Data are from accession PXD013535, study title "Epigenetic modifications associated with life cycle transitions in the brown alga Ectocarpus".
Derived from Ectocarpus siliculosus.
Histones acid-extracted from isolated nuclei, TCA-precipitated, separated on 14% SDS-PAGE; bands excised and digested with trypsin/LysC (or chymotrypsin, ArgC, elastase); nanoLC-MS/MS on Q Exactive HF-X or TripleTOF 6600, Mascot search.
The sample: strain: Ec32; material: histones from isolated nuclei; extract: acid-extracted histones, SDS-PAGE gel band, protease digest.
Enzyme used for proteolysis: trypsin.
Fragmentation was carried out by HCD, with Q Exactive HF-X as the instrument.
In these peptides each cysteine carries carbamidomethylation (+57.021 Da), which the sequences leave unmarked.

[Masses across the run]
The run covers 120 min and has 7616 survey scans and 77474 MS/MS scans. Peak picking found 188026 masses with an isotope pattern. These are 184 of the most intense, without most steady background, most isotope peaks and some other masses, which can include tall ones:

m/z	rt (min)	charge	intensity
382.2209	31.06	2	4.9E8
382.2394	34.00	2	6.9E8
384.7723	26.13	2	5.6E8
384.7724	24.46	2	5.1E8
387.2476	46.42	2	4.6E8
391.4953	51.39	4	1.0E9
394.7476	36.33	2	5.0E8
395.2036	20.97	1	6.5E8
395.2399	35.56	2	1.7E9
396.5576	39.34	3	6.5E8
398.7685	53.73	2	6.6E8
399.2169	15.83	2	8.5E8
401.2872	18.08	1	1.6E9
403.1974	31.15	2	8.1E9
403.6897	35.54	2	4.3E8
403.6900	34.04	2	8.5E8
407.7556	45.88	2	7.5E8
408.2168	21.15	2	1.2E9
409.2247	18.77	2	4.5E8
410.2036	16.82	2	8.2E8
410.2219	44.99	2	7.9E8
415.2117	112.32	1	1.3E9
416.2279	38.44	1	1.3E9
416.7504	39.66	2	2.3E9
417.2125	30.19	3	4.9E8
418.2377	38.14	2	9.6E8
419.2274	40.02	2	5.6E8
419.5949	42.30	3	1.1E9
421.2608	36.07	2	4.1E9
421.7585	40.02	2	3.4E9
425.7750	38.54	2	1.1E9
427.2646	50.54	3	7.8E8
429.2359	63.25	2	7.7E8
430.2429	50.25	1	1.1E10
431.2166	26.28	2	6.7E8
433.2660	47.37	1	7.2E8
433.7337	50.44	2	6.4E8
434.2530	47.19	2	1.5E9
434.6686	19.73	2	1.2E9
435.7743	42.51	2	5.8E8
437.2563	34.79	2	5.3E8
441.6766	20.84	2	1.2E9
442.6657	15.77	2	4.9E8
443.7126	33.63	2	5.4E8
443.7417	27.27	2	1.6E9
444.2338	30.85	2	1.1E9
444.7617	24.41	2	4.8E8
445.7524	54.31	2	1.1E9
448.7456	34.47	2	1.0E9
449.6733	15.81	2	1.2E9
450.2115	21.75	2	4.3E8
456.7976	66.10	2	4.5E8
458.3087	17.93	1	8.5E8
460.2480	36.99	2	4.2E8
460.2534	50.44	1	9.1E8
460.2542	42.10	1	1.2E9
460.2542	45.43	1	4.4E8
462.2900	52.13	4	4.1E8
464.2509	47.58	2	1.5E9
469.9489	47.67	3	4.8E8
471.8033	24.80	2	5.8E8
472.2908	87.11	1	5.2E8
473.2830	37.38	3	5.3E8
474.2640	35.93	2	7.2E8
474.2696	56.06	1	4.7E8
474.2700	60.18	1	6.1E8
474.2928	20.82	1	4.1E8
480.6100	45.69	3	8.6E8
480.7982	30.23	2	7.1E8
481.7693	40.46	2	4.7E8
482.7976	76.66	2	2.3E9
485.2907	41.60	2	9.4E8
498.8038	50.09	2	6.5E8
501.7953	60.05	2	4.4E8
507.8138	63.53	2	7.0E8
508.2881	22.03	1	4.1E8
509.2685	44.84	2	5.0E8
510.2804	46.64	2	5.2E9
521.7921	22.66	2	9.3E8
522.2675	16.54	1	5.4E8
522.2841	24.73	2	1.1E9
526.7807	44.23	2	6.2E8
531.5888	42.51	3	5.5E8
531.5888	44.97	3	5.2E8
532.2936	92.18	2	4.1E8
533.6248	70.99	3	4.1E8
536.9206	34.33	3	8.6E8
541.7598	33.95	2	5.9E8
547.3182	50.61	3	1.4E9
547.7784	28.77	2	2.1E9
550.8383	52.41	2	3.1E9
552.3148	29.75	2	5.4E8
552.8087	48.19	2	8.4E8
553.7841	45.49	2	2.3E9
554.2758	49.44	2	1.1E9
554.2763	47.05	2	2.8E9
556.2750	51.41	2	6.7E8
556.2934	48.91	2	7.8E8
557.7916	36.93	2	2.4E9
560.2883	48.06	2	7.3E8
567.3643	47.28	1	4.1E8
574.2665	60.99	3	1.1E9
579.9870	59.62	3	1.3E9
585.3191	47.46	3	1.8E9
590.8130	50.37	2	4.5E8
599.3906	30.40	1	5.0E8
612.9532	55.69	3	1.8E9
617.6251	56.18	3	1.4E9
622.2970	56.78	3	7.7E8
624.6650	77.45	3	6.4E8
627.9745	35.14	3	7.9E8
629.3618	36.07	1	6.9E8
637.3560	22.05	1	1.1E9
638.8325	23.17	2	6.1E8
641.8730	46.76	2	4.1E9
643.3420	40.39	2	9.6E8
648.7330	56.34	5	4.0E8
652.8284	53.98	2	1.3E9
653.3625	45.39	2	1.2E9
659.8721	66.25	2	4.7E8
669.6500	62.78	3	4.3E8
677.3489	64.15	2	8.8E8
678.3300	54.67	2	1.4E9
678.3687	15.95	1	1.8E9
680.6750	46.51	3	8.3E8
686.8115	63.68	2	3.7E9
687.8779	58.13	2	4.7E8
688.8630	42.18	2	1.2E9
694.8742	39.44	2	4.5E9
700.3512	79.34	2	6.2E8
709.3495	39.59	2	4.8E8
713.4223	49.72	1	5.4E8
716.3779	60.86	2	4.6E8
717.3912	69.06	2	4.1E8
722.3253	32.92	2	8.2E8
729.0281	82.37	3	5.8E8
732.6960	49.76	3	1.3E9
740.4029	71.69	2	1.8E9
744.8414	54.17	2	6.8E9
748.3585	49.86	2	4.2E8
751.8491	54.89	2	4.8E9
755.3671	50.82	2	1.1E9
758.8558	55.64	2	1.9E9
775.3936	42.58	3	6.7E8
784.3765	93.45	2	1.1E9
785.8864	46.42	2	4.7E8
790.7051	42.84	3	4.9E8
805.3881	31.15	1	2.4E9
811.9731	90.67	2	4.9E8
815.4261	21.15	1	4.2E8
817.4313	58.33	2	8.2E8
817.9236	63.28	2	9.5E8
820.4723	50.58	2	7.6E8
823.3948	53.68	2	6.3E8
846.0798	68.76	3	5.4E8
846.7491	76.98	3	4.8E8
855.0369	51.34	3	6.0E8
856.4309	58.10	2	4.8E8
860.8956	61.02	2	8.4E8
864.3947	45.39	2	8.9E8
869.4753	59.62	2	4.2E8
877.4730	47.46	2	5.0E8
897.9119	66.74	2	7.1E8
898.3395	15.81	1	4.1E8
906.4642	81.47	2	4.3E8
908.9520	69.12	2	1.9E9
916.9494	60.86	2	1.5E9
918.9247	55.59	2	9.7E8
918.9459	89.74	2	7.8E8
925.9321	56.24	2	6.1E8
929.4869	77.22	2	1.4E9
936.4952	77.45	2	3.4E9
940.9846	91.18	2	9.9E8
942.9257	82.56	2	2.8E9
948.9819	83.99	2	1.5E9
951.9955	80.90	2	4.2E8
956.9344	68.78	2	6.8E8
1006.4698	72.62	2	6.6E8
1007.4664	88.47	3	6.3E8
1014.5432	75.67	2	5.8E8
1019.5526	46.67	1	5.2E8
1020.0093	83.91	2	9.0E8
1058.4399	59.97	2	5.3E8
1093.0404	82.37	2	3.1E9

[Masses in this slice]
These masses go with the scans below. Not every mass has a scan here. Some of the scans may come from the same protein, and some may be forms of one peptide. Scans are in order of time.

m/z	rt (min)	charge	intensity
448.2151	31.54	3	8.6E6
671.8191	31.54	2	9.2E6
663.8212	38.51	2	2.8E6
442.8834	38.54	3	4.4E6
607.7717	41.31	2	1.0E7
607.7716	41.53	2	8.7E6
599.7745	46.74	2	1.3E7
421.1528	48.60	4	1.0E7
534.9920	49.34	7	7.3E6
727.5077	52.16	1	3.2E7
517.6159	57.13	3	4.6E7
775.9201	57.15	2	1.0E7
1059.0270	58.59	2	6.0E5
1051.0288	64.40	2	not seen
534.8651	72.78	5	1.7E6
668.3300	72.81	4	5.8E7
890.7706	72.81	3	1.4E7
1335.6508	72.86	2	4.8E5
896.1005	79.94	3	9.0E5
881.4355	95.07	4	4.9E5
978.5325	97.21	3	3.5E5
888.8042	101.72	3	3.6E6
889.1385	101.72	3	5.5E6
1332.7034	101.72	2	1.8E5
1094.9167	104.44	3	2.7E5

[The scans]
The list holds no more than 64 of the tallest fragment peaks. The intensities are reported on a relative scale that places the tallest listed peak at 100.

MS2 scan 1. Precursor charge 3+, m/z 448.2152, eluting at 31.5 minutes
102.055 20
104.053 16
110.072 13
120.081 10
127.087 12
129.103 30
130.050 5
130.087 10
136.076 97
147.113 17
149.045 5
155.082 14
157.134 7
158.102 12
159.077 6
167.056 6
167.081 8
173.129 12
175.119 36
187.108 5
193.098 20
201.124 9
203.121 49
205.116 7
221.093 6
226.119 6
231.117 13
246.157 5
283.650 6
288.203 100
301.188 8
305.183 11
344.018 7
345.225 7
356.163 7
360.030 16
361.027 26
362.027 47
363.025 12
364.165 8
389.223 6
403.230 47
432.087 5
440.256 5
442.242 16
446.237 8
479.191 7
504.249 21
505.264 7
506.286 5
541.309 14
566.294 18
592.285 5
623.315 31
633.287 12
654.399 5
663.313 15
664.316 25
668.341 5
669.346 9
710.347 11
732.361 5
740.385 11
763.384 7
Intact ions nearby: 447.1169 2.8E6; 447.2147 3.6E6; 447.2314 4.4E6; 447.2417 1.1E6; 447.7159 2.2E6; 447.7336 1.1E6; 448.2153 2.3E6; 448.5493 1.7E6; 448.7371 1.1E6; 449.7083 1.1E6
Peptide: KM[Oxidation]IDESGYDIR
Confidence: very high, 99%
Also possible: n/a
From: Ribulose-phosphate 3-epimerase (RPE, D8LBH8)
Fragment assignments: 288.203 = y2+, 136.076 = imm(Y), 403.230 = y3+, 175.119 = y1+, 623.315 = y5+, 504.249 = b4+, 102.055 = imm(E), 566.294 = y4+, 104.053 = imm(M), 633.287 = b5+, 710.347 = y6+, 283.650 = y4++, 389.223 = b3+

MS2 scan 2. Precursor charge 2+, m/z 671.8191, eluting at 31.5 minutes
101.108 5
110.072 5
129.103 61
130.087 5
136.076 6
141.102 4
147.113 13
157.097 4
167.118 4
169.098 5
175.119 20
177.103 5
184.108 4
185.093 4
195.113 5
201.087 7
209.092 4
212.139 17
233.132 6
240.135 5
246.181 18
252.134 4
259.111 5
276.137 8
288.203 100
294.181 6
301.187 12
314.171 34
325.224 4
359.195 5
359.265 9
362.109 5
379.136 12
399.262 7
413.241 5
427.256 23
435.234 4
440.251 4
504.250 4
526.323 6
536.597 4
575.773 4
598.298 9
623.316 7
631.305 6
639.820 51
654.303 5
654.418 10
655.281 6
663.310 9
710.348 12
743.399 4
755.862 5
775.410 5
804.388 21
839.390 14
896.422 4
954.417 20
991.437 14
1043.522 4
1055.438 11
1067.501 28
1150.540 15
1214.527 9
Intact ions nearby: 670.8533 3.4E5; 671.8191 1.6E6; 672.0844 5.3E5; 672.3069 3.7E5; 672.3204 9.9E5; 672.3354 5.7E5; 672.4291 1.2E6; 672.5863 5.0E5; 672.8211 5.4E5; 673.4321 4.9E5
Same neutral mass as scan 1, in a different charge state and at about the same time. Shared peaks include scan 1's b4+, y1+, y2+, y5+ and y6+.
Peptide: KM[Oxidation]IDESGYDIR
Confidence: very high, 99%
Also possible: n/a
From: Ribulose-phosphate 3-epimerase (RPE, D8LBH8)
Fragment assignments: 288.203 = y2+, 639.820 = precursor-CH4SO++, 1067.501 = y9+, 175.119 = y1+, 954.417 = y8+, 212.139 = b2-CH4SO+, 1150.540 = y10-CH4SO+, 991.437 = b9-CH4SO+, 839.390 = y7+, 710.348 = y6+, 1055.438 = b9+, 663.310 = precursor-NH3++, 1214.527 = y10+, 276.137 = b2+, 623.316 = y5+, 136.076 = imm(Y), 101.108 = a1+, 259.111 = b2-NH3+, 504.250 = b4+, 325.224 = b3-CH4SO+, 440.251 = b4-CH4SO+

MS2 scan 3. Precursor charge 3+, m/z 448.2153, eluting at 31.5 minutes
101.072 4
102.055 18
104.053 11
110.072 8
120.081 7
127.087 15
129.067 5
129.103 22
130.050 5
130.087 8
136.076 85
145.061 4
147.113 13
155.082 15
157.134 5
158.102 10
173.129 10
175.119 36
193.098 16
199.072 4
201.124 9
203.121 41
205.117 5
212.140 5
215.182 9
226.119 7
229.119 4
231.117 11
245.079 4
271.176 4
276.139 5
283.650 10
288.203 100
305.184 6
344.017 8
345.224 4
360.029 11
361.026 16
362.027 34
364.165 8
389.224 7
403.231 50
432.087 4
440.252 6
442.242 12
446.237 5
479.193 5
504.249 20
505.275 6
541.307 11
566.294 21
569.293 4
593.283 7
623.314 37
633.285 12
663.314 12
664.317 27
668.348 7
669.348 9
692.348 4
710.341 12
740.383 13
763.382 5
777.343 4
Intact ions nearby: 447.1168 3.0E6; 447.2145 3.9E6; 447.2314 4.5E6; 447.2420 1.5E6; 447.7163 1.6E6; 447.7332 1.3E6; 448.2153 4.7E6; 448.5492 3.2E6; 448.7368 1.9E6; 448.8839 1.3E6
The same precursor as scan 1 and at about the same time. Shared peaks include scan 1's b5+, y1+, y2+, y3+, y4+, y4++, y5+ and y6+.
Peptide: KM[Oxidation]IDESGYDIR
Confidence: very high, 99%
Also possible: n/a
From: Ribulose-phosphate 3-epimerase (RPE, D8LBH8)
Fragment assignments: 288.203 = y2+, 136.076 = imm(Y), 403.231 = y3+, 623.314 = y5+, 175.119 = y1+, 566.294 = y4+, 504.249 = b4+, 102.055 = imm(E), 633.285 = b5+, 710.341 = y6+, 104.053 = imm(M), 283.650 = y4++, 201.124 = int ID-CO, 389.224 = b3+, 440.252 = b4-CH4SO+, 276.139 = b2+, 212.140 = b2-CH4SO+, 245.079 = int DE, 229.119 = int ID, 569.293 = b5-CH4SO+, 777.343 = b7+, 145.061 = int SG, 271.176 = y2-NH3+

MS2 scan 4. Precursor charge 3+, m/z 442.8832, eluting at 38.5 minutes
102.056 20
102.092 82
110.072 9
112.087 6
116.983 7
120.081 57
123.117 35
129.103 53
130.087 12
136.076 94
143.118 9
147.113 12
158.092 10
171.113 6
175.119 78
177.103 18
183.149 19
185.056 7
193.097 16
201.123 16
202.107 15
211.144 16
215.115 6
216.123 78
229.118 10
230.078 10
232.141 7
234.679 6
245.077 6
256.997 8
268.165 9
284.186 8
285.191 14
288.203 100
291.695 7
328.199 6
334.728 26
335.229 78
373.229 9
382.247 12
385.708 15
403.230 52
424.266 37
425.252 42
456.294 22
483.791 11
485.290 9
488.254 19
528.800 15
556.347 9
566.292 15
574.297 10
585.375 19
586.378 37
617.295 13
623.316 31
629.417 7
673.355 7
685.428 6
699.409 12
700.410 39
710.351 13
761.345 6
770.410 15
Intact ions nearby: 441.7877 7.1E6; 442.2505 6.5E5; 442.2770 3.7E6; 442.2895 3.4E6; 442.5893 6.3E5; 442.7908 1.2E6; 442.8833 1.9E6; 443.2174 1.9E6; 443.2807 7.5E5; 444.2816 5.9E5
Relative to scan 2, the neutral mass is about 16.00 Da lighter. The peaks in common include scan 2's y1+, y2+, y5+ and y6+. Shifted by that mass: that scan's b4+ to 488.254.
Peptide: KMIDESGYDIR
Confidence: very high, 99%
Also possible: n/a
From: Ribulose-phosphate 3-epimerase (RPE, D8LBH8)
Fragment assignments: 288.203 = y2+, 136.076 = imm(Y), 175.119 = y1+, 403.230 = y3+, 623.316 = y5+, 102.056 = imm(E), 488.254 = b4+, 566.292 = y4+, 617.295 = b5+, 710.351 = y6+, 158.092 = y1-NH3+, 373.229 = b3+, 761.345 = b7+, 112.087 = imm(R-NH3)

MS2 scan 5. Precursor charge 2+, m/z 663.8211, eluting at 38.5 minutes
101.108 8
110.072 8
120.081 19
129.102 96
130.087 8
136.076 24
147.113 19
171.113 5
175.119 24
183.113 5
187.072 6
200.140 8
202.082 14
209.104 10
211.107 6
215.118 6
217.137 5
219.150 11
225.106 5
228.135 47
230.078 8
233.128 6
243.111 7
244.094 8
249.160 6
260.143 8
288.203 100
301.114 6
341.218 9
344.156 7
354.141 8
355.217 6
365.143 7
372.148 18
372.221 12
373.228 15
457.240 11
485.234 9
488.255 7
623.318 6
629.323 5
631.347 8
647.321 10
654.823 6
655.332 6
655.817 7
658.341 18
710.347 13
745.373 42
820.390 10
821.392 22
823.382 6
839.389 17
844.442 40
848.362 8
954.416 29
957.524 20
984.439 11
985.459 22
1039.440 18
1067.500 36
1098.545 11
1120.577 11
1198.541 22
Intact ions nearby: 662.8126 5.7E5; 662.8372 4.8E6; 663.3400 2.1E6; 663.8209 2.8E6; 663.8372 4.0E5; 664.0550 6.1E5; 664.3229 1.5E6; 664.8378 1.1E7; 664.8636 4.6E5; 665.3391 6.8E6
Same neutral mass as scan 4, at another charge and at about the same time. Shared peaks include scan 4's b3+, b4+, y1+, y2+, y5+ and y6+.
Peptide: KMIDESGYDIR
Confidence: very high, 99%
Also possible: n/a
From: Ribulose-phosphate 3-epimerase (RPE, D8LBH8)
Fragment assignments: 288.203 = y2+, 1067.500 = y9+, 954.416 = y8+, 175.119 = y1+, 136.076 = imm(Y), 1198.541 = y10+, 1039.440 = b9+, 839.389 = y7+, 373.228 = b3+, 710.347 = y6+, 260.143 = b2+, 101.108 = a1+, 488.255 = b4+, 344.156 = b6-NH3++, 623.318 = y5+, 355.217 = b3-H2O+

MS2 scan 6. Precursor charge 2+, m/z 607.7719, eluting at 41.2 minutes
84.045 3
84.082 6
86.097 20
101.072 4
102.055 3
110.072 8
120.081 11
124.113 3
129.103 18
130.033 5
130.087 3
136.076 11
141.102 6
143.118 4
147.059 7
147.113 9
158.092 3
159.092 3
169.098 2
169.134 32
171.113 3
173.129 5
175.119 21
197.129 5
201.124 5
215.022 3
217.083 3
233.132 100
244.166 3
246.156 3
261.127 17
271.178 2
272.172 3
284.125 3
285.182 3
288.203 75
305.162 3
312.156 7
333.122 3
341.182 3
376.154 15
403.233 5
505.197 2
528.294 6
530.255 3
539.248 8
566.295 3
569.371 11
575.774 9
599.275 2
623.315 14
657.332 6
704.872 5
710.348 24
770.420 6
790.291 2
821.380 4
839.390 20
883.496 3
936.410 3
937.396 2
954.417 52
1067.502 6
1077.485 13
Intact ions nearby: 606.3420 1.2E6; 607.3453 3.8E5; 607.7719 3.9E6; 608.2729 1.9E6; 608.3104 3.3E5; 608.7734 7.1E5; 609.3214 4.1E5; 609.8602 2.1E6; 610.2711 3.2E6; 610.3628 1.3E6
Against scan 2, the neutral mass is about 128.09 Da lighter. The peaks in common include scan 2's y1+, y2+, y5+, y6+, y7+, y8+ and y9+. Moved by the same mass: scan 2's b4+ to 376.154 (b3+ here).
Peptide: M[Oxidation]IDESGYDIR
Confidence: very high, 99%
Also possible: n/a
From: Ribulose-phosphate 3-epimerase (RPE, D8LBH8)
Fragment assignments: 233.132 = a2+, 288.203 = y2+, 954.417 = y8+, 710.348 = y6+, 175.119 = y1+, 839.390 = y7+, 86.097 = imm(L/I), 261.127 = b2+, 376.154 = b3+, 623.315 = y5+, 136.076 = imm(Y), 575.774 = precursor-CH4SO++, 312.156 = b3-CH4SO+, 1067.502 = y9+, 403.233 = y3+, 197.129 = b2-CH4SO+, 821.380 = y7-H2O+, 102.055 = imm(E), 566.295 = y4+, 936.410 = y8-H2O+, 158.092 = y1-NH3+, 84.045 = imm(E-H2O), 217.083 = int ES, 271.178 = y2-NH3+, 505.197 = b4+, 937.396 = y8-NH3+

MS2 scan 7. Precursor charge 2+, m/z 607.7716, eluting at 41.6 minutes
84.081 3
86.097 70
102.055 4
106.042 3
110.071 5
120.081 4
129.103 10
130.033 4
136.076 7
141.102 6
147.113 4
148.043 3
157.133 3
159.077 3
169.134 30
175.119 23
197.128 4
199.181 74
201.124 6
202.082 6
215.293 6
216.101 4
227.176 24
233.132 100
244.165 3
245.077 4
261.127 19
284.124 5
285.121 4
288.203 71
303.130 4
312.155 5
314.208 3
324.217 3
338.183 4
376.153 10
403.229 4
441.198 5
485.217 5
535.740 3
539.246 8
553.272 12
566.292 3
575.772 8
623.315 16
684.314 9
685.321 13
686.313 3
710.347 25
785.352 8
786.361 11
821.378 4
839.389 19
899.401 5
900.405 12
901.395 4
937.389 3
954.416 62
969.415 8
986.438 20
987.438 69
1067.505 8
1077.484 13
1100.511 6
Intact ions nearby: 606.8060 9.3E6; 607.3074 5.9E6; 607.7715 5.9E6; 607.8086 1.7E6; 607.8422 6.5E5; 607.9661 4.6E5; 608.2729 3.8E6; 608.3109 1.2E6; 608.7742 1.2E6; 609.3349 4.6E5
Same precursor as scan 6 and at about the same time. The peaks in common include that scan's y2+, y3+, y4+, y5+, y6+, y7+, y8+ and y9+.
Peptide: M[Oxidation]IDESGYDIR
Confidence: very high, 99%
Also possible: n/a
From: Ribulose-phosphate 3-epimerase (RPE, D8LBH8)
Fragment assignments: 233.132 = a2+, 288.203 = y2+, 86.097 = imm(L/I), 954.416 = y8+, 710.347 = y6+, 175.119 = y1+, 839.389 = y7+, 261.127 = b2+, 623.315 = y5+, 376.153 = b3+, 575.772 = precursor-CH4SO++, 1067.505 = y9+, 136.076 = imm(Y), 441.198 = b4-CH4SO+, 312.155 = b3-CH4SO+, 403.229 = y3+, 197.128 = b2-CH4SO+, 245.077 = int DE, 821.378 = y7-H2O+, 102.055 = imm(E), 566.292 = y4+, 937.389 = y8-NH3+
Likely interfering peptide: LLSNTMSQYR [z=2] - 227.176 = b2+, 314.208 = b3+, 338.183 = y2+, 553.272 = y4+, 684.314 = y5+, 899.401 = y7+, 986.438 = y8+

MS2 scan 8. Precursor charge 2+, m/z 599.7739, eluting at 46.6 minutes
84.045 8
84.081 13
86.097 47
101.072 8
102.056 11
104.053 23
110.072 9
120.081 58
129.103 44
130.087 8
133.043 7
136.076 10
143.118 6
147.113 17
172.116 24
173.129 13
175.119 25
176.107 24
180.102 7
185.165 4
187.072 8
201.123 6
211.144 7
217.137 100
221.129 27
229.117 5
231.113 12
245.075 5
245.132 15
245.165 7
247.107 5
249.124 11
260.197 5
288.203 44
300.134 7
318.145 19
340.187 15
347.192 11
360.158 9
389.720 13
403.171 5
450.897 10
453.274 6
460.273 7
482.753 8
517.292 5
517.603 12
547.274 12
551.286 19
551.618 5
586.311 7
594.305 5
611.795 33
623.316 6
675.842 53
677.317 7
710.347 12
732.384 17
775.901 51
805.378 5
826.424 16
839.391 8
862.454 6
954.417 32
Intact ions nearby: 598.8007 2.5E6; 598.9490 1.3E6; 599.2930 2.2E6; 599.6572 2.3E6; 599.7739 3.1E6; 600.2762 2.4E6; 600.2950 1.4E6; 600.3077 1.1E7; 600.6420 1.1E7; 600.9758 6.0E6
Relative to scan 7, the neutral mass is about 16.00 Da lighter. Shared peaks include that scan's y1+, y2+, y5+, y6+, y7+ and y8+. Moved by the same mass: scan 7's b2+ to 245.132, b3+ to 360.158.
Peptide: MIDESGYDIR
Confidence: very high, 99%
Also possible: n/a
From: Ribulose-phosphate 3-epimerase (RPE, D8LBH8)
Fragment assignments: 217.137 = a2+, 86.097 = imm(L/I), 288.203 = y2+, 954.417 = y8+, 175.119 = y1+, 104.053 = imm(M), 245.132 = b2+, 710.347 = y6+, 102.056 = imm(E), 136.076 = imm(Y), 360.158 = b3+, 839.391 = y7+, 84.045 = imm(E-H2O), 623.316 = y5+

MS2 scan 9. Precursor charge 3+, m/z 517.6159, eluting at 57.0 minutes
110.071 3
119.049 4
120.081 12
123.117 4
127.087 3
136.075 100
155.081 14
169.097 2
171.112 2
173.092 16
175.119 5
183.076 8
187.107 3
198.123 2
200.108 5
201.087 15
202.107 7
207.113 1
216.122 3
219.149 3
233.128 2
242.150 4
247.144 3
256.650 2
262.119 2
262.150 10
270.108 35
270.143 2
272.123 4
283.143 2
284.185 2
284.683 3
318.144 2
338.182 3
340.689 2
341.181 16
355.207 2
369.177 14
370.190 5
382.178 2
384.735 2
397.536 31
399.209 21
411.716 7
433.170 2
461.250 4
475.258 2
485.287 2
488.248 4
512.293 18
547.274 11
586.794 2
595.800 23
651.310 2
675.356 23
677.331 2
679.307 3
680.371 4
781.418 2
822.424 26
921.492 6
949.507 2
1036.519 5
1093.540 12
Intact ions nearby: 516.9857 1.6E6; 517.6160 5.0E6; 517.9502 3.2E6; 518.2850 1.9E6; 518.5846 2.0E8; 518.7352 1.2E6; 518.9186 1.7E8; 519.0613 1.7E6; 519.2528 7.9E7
Peptide: AGLVFNPATPLDHAK
Confidence: high, 90%
Also possible: n/a
From: Ribulose-phosphate 3-epimerase (RPE, D8LBH8)
Fragment assignments: 120.081 = imm(F), 680.371 = y6+, 242.150 = b3+, 338.182 = y3-NH3+, 110.071 = imm(H), 781.418 = y7+, 949.507 = y9+, 355.207 = y3+, 475.258 = y9++, 340.689 = y6++

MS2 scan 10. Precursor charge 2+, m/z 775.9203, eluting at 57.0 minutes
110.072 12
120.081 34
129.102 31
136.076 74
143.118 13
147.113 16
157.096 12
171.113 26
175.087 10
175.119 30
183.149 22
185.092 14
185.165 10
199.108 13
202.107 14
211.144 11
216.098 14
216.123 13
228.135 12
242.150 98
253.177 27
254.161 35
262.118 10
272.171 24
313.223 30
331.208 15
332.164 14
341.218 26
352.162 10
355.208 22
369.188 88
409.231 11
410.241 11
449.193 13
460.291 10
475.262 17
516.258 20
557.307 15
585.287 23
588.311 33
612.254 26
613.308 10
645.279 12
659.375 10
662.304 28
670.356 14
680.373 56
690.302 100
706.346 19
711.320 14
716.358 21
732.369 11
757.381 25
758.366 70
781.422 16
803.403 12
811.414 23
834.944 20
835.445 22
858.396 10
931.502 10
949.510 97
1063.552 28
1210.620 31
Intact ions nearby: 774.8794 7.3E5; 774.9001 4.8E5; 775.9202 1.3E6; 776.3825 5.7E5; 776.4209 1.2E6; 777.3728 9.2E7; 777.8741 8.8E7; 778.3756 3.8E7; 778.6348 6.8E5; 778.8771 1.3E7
The same neutral mass as scan 9, in a different charge state and at about the same time. The peaks in common include that scan's b3+, y3+, y6+, y7+, y9+ and y9++.
Peptide: AGLVFNPATPLDHAK
Confidence: very high, 99%
Also possible: n/a
From: Ribulose-phosphate 3-epimerase (RPE, D8LBH8)
Fragment assignments: 242.150 = b3+, 949.510 = y9+, 680.373 = y6+, 120.081 = imm(F), 1210.620 = y11+, 129.102 = y1-H2O+, 313.223 = a4+, 1063.552 = y10+, 341.218 = b4+, 355.208 = y3+, 475.262 = y9++, 781.422 = y7+, 147.113 = y1+, 110.072 = imm(H), 931.502 = y9-H2O+

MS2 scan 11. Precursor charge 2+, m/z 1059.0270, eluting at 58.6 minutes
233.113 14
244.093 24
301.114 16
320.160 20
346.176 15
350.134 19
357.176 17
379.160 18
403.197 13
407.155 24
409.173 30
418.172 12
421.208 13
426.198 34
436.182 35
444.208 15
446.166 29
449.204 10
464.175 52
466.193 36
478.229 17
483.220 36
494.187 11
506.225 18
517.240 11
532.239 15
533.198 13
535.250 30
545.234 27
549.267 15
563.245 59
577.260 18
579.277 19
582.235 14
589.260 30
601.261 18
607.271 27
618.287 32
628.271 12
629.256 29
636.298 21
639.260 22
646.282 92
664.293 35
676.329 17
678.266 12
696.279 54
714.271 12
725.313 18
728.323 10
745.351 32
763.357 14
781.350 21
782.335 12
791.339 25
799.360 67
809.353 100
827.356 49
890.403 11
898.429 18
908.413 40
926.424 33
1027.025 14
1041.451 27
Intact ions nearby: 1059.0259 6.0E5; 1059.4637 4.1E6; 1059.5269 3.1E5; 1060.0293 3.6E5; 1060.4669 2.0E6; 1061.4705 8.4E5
Peptide: GGGGGAVERLSPLDVSREM[Oxidation]GR at M+1
Confidence: low, 60%
Also possible: n/a
Fragment assignments: no assignments

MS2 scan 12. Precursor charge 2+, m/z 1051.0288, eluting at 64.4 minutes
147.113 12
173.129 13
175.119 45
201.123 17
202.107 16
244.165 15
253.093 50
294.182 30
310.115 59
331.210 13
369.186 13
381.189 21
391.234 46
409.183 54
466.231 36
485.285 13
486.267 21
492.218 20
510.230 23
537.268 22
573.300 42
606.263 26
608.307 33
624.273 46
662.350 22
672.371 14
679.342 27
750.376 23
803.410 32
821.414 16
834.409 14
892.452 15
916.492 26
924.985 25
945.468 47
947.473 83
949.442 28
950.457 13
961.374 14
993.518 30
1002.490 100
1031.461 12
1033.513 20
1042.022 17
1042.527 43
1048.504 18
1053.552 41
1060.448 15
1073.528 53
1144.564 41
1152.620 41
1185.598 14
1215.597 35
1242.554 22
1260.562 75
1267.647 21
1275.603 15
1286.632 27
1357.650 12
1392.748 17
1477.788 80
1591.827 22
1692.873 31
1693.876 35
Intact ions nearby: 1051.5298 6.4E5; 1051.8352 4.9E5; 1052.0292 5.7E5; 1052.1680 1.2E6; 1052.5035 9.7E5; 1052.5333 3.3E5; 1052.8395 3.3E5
Peptide: DHGVTNPIDVHLMVSPVDR
Confidence: very high, 99%
Also possible: n/a
From: Ribulose-phosphate 3-epimerase (RPE, D8LBH8)
Fragment assignments: 1477.788 = y13+, 310.115 = b3+, 409.183 = b4+, 253.093 = b2+, 624.273 = b6+, 175.119 = y1+, 573.300 = y5+, 1152.620 = y10+, 1053.552 = y9+, 1693.876 = y15+ isotope, 803.410 = y7+, 1692.873 = y15+, 993.518 = y18++, 949.442 = b9+, 916.492 = y8+, 606.263 = b6-H2O+, 924.985 = y17++, 510.230 = b5+, 1591.827 = y14+, 1267.647 = y11+, 486.267 = y4+, 381.189 = a4+, 492.218 = b5-H2O+, 1048.504 = b10+, 201.123 = int VT, 1042.022 = precursor-H2O++, 672.371 = y6+, 834.409 = b8+, 173.129 = int VT-CO

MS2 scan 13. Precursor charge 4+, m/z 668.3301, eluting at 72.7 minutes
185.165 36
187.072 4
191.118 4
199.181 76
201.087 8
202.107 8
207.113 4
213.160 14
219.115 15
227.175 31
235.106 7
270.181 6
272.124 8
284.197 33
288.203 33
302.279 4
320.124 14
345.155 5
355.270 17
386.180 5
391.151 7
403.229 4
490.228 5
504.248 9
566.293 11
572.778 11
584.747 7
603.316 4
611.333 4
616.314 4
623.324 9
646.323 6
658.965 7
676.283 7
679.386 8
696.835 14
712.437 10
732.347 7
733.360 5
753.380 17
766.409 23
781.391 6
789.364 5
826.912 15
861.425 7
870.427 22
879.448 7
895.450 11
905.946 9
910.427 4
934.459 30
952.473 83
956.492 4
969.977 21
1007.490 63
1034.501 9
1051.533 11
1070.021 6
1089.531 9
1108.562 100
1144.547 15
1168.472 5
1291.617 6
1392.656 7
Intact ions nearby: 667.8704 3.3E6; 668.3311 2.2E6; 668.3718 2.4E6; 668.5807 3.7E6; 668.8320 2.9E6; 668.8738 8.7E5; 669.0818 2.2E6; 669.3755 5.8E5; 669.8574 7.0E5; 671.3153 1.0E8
Peptide: IVGDFAEAGASFITFHPEASPHVDR
Confidence: very high, 99%
Also possible: n/a
From: Ribulose-phosphate 3-epimerase (RPE, D8LBH8)
Fragment assignments: 1007.490 = y9+, 185.165 = a2+, 934.459 = y17++, 870.427 = y15++, 969.977 = y18++, 753.380 = y13++, 1144.547 = y10+, 826.912 = y14++, 696.835 = y12++, 213.160 = b2+, 320.124 = int GDF, 572.778 = y10++, 1034.501 = y19++, 504.248 = y9++, 623.324 = y5+, 905.946 = y16++, 272.124 = int VGD, 1392.656 = y12+, 861.425 = y15-H2O++, 270.181 = b3+, 1291.617 = y11+, 1070.021 = y20++, 781.391 = y7+, 386.180 = int TFH, 603.316 = b6+
Likely interfering peptide: LIGVGESLYDLR [z=2] - 227.175 = b2+, 284.197 = b3+, 288.203 = y2+, 403.229 = y3+, 566.293 = y4+, 766.409 = y6+, 895.450 = y7+, 952.473 = y8+, 1108.562 = y10+

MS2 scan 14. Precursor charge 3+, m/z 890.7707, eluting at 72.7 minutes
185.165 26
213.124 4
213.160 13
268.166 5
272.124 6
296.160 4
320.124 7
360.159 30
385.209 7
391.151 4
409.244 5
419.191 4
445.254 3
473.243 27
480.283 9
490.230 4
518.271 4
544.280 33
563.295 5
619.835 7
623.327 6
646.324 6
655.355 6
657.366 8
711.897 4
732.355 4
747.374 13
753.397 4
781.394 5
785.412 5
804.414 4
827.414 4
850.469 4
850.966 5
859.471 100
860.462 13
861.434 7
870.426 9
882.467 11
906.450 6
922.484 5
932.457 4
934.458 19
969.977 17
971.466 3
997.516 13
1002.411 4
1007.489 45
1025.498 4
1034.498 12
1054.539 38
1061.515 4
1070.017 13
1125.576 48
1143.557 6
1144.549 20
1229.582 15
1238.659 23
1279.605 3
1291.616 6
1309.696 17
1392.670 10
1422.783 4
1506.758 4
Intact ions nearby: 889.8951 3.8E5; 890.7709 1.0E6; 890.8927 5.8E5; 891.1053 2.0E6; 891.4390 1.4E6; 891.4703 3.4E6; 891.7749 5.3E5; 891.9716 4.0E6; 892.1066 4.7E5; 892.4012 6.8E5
The same neutral mass as scan 13, in a different charge state and at about the same time. Shared peaks include that scan's y10+, y11+, y12+, y15++, y17++, y18++, y19++ and y20++.
Peptide: IVGDFAEAGASFITFHPEASPHVDR
Confidence: very high, 99%
Also possible: n/a
From: Ribulose-phosphate 3-epimerase (RPE, D8LBH8)
Fragment assignments: 1007.489 = y9+, 185.165 = a2+, 1144.549 = y10+, 934.458 = y17++, 969.977 = y18++, 1229.582 = y23++, 1070.017 = y20++, 213.160 = b2+, 1034.498 = y19++, 1392.670 = y12+, 870.426 = y15++, 385.209 = b4+, 320.124 = int GDF, 272.124 = int VGD, 1143.557 = y21++, 623.327 = y5+, 1291.616 = y11+, 781.394 = y7+, 419.191 = int VGDF, 732.355 = b7+, 1025.498 = y19-H2O++

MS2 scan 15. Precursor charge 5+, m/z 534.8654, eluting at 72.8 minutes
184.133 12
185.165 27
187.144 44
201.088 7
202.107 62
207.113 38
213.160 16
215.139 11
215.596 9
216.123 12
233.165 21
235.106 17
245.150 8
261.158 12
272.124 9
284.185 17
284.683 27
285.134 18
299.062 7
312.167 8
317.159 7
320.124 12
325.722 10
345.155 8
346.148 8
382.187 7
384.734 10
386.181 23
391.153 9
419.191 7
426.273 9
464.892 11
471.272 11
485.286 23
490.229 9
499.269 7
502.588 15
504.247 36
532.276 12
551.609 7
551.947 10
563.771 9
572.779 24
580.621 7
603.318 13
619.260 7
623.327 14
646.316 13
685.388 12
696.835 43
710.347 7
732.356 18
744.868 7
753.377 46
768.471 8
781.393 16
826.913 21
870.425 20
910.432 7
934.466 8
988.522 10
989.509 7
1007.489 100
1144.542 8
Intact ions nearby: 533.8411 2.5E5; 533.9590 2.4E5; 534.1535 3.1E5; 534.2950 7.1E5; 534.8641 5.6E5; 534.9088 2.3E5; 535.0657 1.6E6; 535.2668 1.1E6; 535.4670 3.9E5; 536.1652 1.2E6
Same neutral mass as scan 14, in a different charge state and at about the same time. Shared peaks include scan 14's b2+, b7+, y5+, y7+, y9+, y10+, y15++ and y17++.
Peptide: IVGDFAEAGASFITFHPEASPHVDR
Confidence: very high, 99%
Also possible: n/a
From: Ribulose-phosphate 3-epimerase (RPE, D8LBH8)
Fragment assignments: 1007.489 = y9+, 753.377 = y13++, 187.144 = int IT-CO, 696.835 = y12++, 207.113 = int SF-CO, 504.247 = y9++, 185.165 = a2+, 572.779 = y10++, 386.181 = int TFH, 826.913 = y14++, 233.165 = int FI-CO, 870.425 = y15++, 732.356 = b7+, 285.134 = int FH, 235.106 = int SF, 781.393 = y7+, 213.160 = b2+, 502.588 = y13+++, 623.327 = y5+, 603.318 = b6+, 646.316 = y11++, 261.158 = int FI, 320.124 = int GDF, 532.276 = b5+, 215.139 = int IT, 464.892 = y12+++, 551.947 = y14+++ isotope, 563.771 = y10-H2O++, 272.124 = int VGD, 1144.542 = y10+, 312.167 = y5++, 934.466 = y17++, 201.088 = int AE, 382.187 = y10+++, 551.609 = y14+++, 419.191 = int VGDF, 710.347 = y6+, 744.868 = y13-NH3++, 910.432 = y8+, 499.269 = int ITFH, 580.621 = y15+++

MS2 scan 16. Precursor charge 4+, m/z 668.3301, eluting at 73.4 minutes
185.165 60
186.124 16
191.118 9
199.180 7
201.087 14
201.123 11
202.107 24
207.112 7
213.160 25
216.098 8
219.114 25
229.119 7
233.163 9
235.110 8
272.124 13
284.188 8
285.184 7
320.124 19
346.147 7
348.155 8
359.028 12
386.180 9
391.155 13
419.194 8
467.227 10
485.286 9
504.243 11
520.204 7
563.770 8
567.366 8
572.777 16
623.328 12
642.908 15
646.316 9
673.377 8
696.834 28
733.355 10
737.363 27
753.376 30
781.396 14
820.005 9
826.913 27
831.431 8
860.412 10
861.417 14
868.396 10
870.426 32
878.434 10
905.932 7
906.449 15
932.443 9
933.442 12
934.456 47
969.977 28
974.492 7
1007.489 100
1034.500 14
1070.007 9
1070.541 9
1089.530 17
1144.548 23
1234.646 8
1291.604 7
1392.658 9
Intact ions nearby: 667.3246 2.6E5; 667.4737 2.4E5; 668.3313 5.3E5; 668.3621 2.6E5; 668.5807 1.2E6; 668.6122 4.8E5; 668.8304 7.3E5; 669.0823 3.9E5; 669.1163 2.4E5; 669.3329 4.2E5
The same precursor as scan 13. The peaks in common include scan 13's y13++, y14++, y15++, y16++, y17++, y18++, y19++ and y20++.
Peptide: IVGDFAEAGASFITFHPEASPHVDR
Confidence: very high, 99%
Also possible: n/a
From: Ribulose-phosphate 3-epimerase (RPE, D8LBH8)
Fragment assignments: 1007.489 = y9+, 185.165 = a2+, 934.456 = y17++, 870.426 = y15++, 753.376 = y13++, 969.977 = y18++, 696.834 = y12++, 826.913 = y14++, 213.160 = b2+, 219.114 = int FA, 1144.548 = y10+, 320.124 = int GDF, 572.777 = y10++, 861.417 = y15-H2O++, 1034.500 = y19++, 201.087 = int AE, 781.396 = y7+, 272.124 = int VGD, 623.328 = y5+, 504.243 = y9++, 860.412 = b9+, 386.180 = int TFH, 1070.007 = y20++, 191.118 = int FA-CO, 1392.658 = y12+, 646.316 = y11++, 235.110 = int SF, 216.098 = int GAS, 563.770 = y10-H2O++, 348.155 = int FAE, 419.194 = int VGDF, 207.112 = int SF-CO, 905.932 = y16++, 1291.604 = y11+

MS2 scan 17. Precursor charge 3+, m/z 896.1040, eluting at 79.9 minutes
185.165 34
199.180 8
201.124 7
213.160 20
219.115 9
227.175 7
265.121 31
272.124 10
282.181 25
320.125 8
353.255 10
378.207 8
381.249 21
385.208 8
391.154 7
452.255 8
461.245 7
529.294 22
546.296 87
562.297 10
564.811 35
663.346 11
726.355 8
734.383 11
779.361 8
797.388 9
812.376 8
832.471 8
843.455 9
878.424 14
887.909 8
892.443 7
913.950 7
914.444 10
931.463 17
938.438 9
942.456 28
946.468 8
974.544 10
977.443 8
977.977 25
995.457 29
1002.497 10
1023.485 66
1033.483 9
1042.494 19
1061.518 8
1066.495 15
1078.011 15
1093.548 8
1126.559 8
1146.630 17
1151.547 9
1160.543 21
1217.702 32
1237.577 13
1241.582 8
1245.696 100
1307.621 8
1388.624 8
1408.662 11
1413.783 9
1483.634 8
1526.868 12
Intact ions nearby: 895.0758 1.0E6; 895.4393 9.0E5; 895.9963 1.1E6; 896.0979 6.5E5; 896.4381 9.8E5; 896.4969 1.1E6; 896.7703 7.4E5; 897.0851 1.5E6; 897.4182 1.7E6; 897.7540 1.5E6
Peptide: IVGDFAEAGASFITFHPEASPH[Oxidation]VDR
Confidence: low, 50%
Also possible: IVGDFAEAGASFITFHPEASP[Oxidation]HVDR, very low, 25%
Positional isomers that this scan does not fully resolve.
From: Ribulose-phosphate 3-epimerase (RPE, D8LBH8), if the peptide is right
Fragment assignments for the leading candidate: 1023.485 = y9+, 185.165 = a2+, 942.456 = y17++, 977.977 = y18++, 1160.543 = y10+, 213.160 = b2+, 1042.494 = y19++, 931.463 = b10+, 1078.011 = y20++, 878.424 = y15++, 1237.577 = y23++, 1408.662 = y12+, 272.124 = int VGD, 914.444 = y16++ isotope, 797.388 = y7+, 1151.547 = y21++, 1033.483 = y19-H2O++, 385.208 = b4+, 320.125 = int GDF, 1307.621 = y11+, 726.355 = y6+, 913.950 = y16++

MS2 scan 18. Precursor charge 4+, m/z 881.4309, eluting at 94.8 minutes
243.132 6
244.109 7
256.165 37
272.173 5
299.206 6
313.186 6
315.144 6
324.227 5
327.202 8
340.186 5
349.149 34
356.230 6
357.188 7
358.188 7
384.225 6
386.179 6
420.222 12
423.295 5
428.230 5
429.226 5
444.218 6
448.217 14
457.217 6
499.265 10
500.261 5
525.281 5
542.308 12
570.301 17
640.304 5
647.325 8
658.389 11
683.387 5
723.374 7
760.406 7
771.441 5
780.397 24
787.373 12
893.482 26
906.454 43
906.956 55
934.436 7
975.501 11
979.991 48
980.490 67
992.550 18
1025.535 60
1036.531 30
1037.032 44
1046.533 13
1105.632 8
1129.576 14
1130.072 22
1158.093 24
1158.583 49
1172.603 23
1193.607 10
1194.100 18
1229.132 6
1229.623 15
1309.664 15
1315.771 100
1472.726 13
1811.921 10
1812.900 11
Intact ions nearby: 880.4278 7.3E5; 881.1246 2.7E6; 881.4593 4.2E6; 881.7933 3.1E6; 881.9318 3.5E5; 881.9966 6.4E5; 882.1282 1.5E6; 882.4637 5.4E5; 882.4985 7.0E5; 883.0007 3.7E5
Peptide: no confident match

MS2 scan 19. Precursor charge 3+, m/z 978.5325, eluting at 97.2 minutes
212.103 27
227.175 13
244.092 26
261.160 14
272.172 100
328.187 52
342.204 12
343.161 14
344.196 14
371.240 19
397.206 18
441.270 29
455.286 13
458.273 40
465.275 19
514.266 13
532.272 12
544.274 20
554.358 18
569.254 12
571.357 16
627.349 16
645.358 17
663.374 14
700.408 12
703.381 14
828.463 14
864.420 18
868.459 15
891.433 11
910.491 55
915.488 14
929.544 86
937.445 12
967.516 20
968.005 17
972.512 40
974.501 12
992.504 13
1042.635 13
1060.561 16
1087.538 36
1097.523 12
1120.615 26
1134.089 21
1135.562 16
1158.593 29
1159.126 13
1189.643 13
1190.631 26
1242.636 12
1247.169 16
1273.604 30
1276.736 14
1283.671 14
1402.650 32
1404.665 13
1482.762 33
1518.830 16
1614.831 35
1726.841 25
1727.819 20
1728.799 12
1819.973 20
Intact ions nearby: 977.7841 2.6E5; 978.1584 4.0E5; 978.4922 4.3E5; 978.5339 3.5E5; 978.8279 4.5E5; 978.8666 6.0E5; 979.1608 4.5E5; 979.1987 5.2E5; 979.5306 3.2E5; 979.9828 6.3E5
Peptide: VDIILLM[Oxidation]SVNPGFGGQSFIPSTLDKLR
Confidence: high, 90%
Also possible: n/a
From: Ribulose-phosphate 3-epimerase (RPE, D8LBH8)
Fragment assignments: 929.544 = y8+, 910.491 = y17++, 328.187 = b3+, 441.270 = b4+, 1190.631 = y22++, 1134.089 = y21++, 1819.973 = y17+, 967.516 = y18++, 465.275 = y8++, 554.358 = b5+, 1518.830 = y14+, 1247.169 = y23++, 1060.561 = y20++, 1276.736 = y11+, 455.286 = int DIIL, 1042.635 = y9+, 342.204 = int DII
Likely interfering peptide: NEVPAYYPTLFAAMLEK [z=2] - 244.092 = b2+, 343.161 = b3+, 1120.615 = y10+, 1283.671 = y11+, 1614.831 = y14+

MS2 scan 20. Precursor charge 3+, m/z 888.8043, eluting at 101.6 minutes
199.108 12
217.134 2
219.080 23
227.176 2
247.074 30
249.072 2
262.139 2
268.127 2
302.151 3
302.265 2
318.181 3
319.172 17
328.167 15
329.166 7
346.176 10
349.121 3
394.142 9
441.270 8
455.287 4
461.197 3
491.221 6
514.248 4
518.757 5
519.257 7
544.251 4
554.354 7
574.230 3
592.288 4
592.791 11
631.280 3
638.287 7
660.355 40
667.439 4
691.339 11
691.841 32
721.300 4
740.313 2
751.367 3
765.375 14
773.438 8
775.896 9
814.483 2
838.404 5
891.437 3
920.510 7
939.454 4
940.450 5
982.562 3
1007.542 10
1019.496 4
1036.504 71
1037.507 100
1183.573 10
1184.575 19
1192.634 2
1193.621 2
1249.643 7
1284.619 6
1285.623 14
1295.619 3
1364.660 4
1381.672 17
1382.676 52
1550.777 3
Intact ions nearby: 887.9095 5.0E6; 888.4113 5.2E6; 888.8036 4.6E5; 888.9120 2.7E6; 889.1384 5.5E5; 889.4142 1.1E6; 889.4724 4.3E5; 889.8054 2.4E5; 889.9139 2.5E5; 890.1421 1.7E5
Compared with scan 19, the neutral mass is about 269.18 Da lighter. Shared peaks include that scan's b4+ and b5+. Shifted by that mass: that scan's y8+ to 660.355 (y6+ here), y9+ to 773.438 (y7+ here), y11+ to 1007.542 (y9+ here), y14+ to 1249.643 (y12+ here), y17+ to 1550.777 (y15+ here).
Peptide: VDIILLM[Oxidation]SVNPGFGGQSFIPSTLDK
Confidence: very high, 99%
Also possible: n/a
From: Ribulose-phosphate 3-epimerase (RPE, D8LBH8)
Fragment assignments: 660.355 = y6+, 1007.542 = y9+, 775.896 = y15++, 441.270 = b4+, 773.438 = y7+, 1249.643 = y12+, 554.354 = b5+, 920.510 = y8+, 667.439 = b6+, 1550.777 = y15+, 982.562 = b9-H2O+, 262.139 = y2+
Likely interfering peptide: DMFPTFPTSLFGDGSR [z=2] - 247.074 = b2+, 319.172 = y3+, 394.142 = b3+, 491.221 = y5+, 638.287 = y6+, 838.404 = y8+, 939.454 = y9+, 1036.504 = y10+, 1183.573 = y11+, 1284.619 = y12+, 1381.672 = y13+

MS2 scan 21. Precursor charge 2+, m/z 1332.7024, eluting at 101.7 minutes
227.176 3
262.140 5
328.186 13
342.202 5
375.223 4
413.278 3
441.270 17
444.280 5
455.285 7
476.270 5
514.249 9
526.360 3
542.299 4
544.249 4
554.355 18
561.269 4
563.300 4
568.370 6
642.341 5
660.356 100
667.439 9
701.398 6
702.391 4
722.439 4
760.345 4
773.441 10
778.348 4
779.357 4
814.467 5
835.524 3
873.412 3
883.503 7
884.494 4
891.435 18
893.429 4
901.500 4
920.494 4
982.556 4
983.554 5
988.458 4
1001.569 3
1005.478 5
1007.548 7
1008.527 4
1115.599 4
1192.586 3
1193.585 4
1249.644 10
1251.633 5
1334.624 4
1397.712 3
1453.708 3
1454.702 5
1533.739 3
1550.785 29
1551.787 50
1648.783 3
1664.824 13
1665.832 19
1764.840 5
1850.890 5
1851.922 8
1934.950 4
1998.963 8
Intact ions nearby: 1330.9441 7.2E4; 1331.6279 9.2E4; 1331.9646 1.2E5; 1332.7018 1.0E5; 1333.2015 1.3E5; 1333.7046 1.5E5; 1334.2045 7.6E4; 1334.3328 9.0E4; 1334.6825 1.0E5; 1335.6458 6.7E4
The same neutral mass as scan 20, in a different charge state and at about the same time. The peaks in common include that scan's b5+, b6+, y2+, y6+, y7+, y9+, y12+ and y15+.
Peptide: VDIILLM[Oxidation]SVNPGFGGQSFIPSTLDK
Confidence: very high, 99%
Also possible: n/a
From: Ribulose-phosphate 3-epimerase (RPE, D8LBH8)
Fragment assignments: 660.356 = y6+, 1551.787 = y15+ isotope, 1550.785 = y15+, 1665.832 = y16+ isotope, 554.355 = b5+, 441.270 = b4+, 328.186 = b3+, 1664.824 = y16+, 773.441 = y7+, 1249.644 = y12+, 514.249 = int PSTLD, 667.439 = b6+, 883.503 = b8-H2O+, 1007.548 = y9+, 455.285 = int DIIL, 262.140 = y2+, 814.467 = b7+, 342.202 = int DII, 476.270 = y4+, 642.341 = y6-H2O+, 983.554 = b9-H2O+ isotope, 544.249 = int PGFGGQ, 982.556 = b9-H2O+, 563.300 = y5+, 375.223 = y3+, 901.500 = b8+, 1533.739 = y15-NH3+, 413.278 = a4+, 526.360 = a5+, 227.176 = int II

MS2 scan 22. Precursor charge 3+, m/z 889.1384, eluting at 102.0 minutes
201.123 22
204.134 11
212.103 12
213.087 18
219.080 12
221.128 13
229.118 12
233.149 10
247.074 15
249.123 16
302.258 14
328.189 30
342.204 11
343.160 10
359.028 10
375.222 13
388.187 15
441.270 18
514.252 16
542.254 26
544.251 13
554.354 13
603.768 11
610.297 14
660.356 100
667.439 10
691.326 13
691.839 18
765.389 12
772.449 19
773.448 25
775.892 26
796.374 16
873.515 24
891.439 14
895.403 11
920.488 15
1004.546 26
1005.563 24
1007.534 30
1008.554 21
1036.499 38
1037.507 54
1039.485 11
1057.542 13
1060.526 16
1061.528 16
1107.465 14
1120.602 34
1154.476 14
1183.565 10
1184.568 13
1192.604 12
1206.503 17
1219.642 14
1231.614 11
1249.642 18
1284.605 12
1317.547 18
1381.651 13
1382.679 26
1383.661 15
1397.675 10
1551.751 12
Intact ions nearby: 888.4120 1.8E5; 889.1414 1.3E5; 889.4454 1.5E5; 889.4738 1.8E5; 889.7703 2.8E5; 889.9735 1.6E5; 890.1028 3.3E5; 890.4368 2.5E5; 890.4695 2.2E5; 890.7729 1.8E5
Peptide: VDIILLM[Oxidation]SVNPGFGGQSFIPSTLDK at M+1
Confidence: moderate, 80%
Also possible: VDIILLMSVNP[Oxidation]GFGGQSFIPSTLDK at M+1, very low, 10%
Positional isomers that this scan does not fully resolve.
From: Ribulose-phosphate 3-epimerase (RPE, D8LBH8)
Fragment assignments for the leading candidate: 660.356 = y6+, 328.189 = b3+, 1007.534 = y9+, 775.892 = y15++, 773.448 = y7+, 441.270 = b4+, 1249.642 = y12+, 514.252 = int PSTLD, 375.222 = y3+, 544.251 = int PGFGGQ, 554.354 = b5+, 1192.604 = y11+, 342.204 = int DII, 1231.614 = y12-H2O+, 667.439 = b6+

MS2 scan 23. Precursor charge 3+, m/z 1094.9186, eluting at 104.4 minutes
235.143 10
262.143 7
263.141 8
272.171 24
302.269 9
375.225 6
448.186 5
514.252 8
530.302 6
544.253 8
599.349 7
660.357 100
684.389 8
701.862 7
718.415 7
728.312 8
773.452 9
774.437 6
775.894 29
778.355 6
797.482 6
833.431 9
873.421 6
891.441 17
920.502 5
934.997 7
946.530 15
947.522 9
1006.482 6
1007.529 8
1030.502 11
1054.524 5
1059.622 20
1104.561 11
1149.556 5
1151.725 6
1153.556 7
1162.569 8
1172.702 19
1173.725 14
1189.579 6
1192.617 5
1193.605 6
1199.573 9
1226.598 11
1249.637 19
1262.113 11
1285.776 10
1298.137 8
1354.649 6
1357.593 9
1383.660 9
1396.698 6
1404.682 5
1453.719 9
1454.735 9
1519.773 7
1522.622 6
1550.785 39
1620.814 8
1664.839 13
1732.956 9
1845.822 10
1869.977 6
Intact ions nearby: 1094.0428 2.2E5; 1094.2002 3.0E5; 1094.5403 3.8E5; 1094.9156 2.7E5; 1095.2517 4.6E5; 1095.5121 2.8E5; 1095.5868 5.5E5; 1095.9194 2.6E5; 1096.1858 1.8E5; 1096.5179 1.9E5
Relative to scan 20, the neutral mass is about 618.34 Da heavier. The peaks in common include scan 20's y2+, y6+, y7+, y8+, y9+, y12+, y15+ and y15++. Shifted by that mass: that scan's b4+ to 1059.622 (b9+ here), b5+ to 1172.702 (b10+ here), b6+ to 1285.776 (b11+ here).
Peptide: YVLDKVDIILLM[Oxidation]SVNPGFGGQSFIPSTLDK
Confidence: very high, 99%
Also possible: n/a
From: Ribulose-phosphate 3-epimerase (RPE, D8LBH8)
Fragment assignments: 660.357 = y6+, 1550.785 = y15+, 775.894 = y15++, 1059.622 = b9+, 1249.637 = y12+, 1172.702 = b10+, 946.530 = b8+, 1664.839 = y16+, 235.143 = a2+, 1285.776 = b11+, 773.452 = y7+, 1454.735 = b27++, 1453.719 = y14+, 1732.956 = b15+, 833.431 = b7+, 1007.529 = y9+, 263.141 = b2+, 544.253 = int PGFGGQ, 514.252 = int PSTLD, 934.997 = b17-H2O++, 718.415 = b6+, 262.143 = y2+, 530.302 = b9++, 1396.698 = y13+, 375.225 = y3+, 1869.977 = b17-NH3+, 1192.617 = y11+, 448.186 = int M[Oxidation]SVN, 920.502 = y8+

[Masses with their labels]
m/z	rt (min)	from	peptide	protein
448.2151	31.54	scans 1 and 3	KM[Oxidation]IDESGYDIR	RPE
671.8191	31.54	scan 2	KM[Oxidation]IDESGYDIR	RPE
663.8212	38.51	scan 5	KMIDESGYDIR	RPE
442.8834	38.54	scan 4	KMIDESGYDIR	RPE
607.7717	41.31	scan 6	M[Oxidation]IDESGYDIR	RPE
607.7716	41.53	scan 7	M[Oxidation]IDESGYDIR	RPE
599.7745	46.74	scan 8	MIDESGYDIR	RPE
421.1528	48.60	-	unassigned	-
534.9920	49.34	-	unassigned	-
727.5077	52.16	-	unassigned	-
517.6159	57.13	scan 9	AGLVFNPATPLDHAK	RPE
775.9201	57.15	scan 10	AGLVFNPATPLDHAK	RPE
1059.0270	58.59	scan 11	GGGGGAVERLSPLDVSREM[Oxidation]GR at M+1 (uncertain)	-
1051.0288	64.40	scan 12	DHGVTNPIDVHLMVSPVDR	RPE
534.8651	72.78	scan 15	IVGDFAEAGASFITFHPEASPHVDR	RPE
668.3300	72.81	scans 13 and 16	IVGDFAEAGASFITFHPEASPHVDR	RPE
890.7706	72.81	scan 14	IVGDFAEAGASFITFHPEASPHVDR	RPE
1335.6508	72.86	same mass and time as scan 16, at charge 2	IVGDFAEAGASFITFHPEASPHVDR	RPE
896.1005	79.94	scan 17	IVGDFAEAGASFITFHPEASPH[Oxidation]VDR (only a guess)	RPE, if the peptide is right
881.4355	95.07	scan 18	unassigned	-
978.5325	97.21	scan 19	VDIILLM[Oxidation]SVNPGFGGQSFIPSTLDKLR	RPE
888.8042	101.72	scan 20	VDIILLM[Oxidation]SVNPGFGGQSFIPSTLDK	RPE
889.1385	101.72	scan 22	VDIILLM[Oxidation]SVNPGFGGQSFIPSTLDK at M+1 (site uncertain)	RPE
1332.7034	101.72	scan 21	VDIILLM[Oxidation]SVNPGFGGQSFIPSTLDK	RPE
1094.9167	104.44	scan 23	YVLDKVDIILLM[Oxidation]SVNPGFGGQSFIPSTLDK	RPE

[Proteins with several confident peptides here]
- Scans 1, 2, 3, 4, 5, 6, 7, 8, 9, 10, 12, 13, 14, 15, 16, 19, 20, 21, 22 and 23: 8 peptides of Ribulose-phosphate 3-epimerase (RPE, D8LBH8). These scans cover residues 105-148, 160-206 and 210-220 of its 276 residues. Scan 17 may belong here too.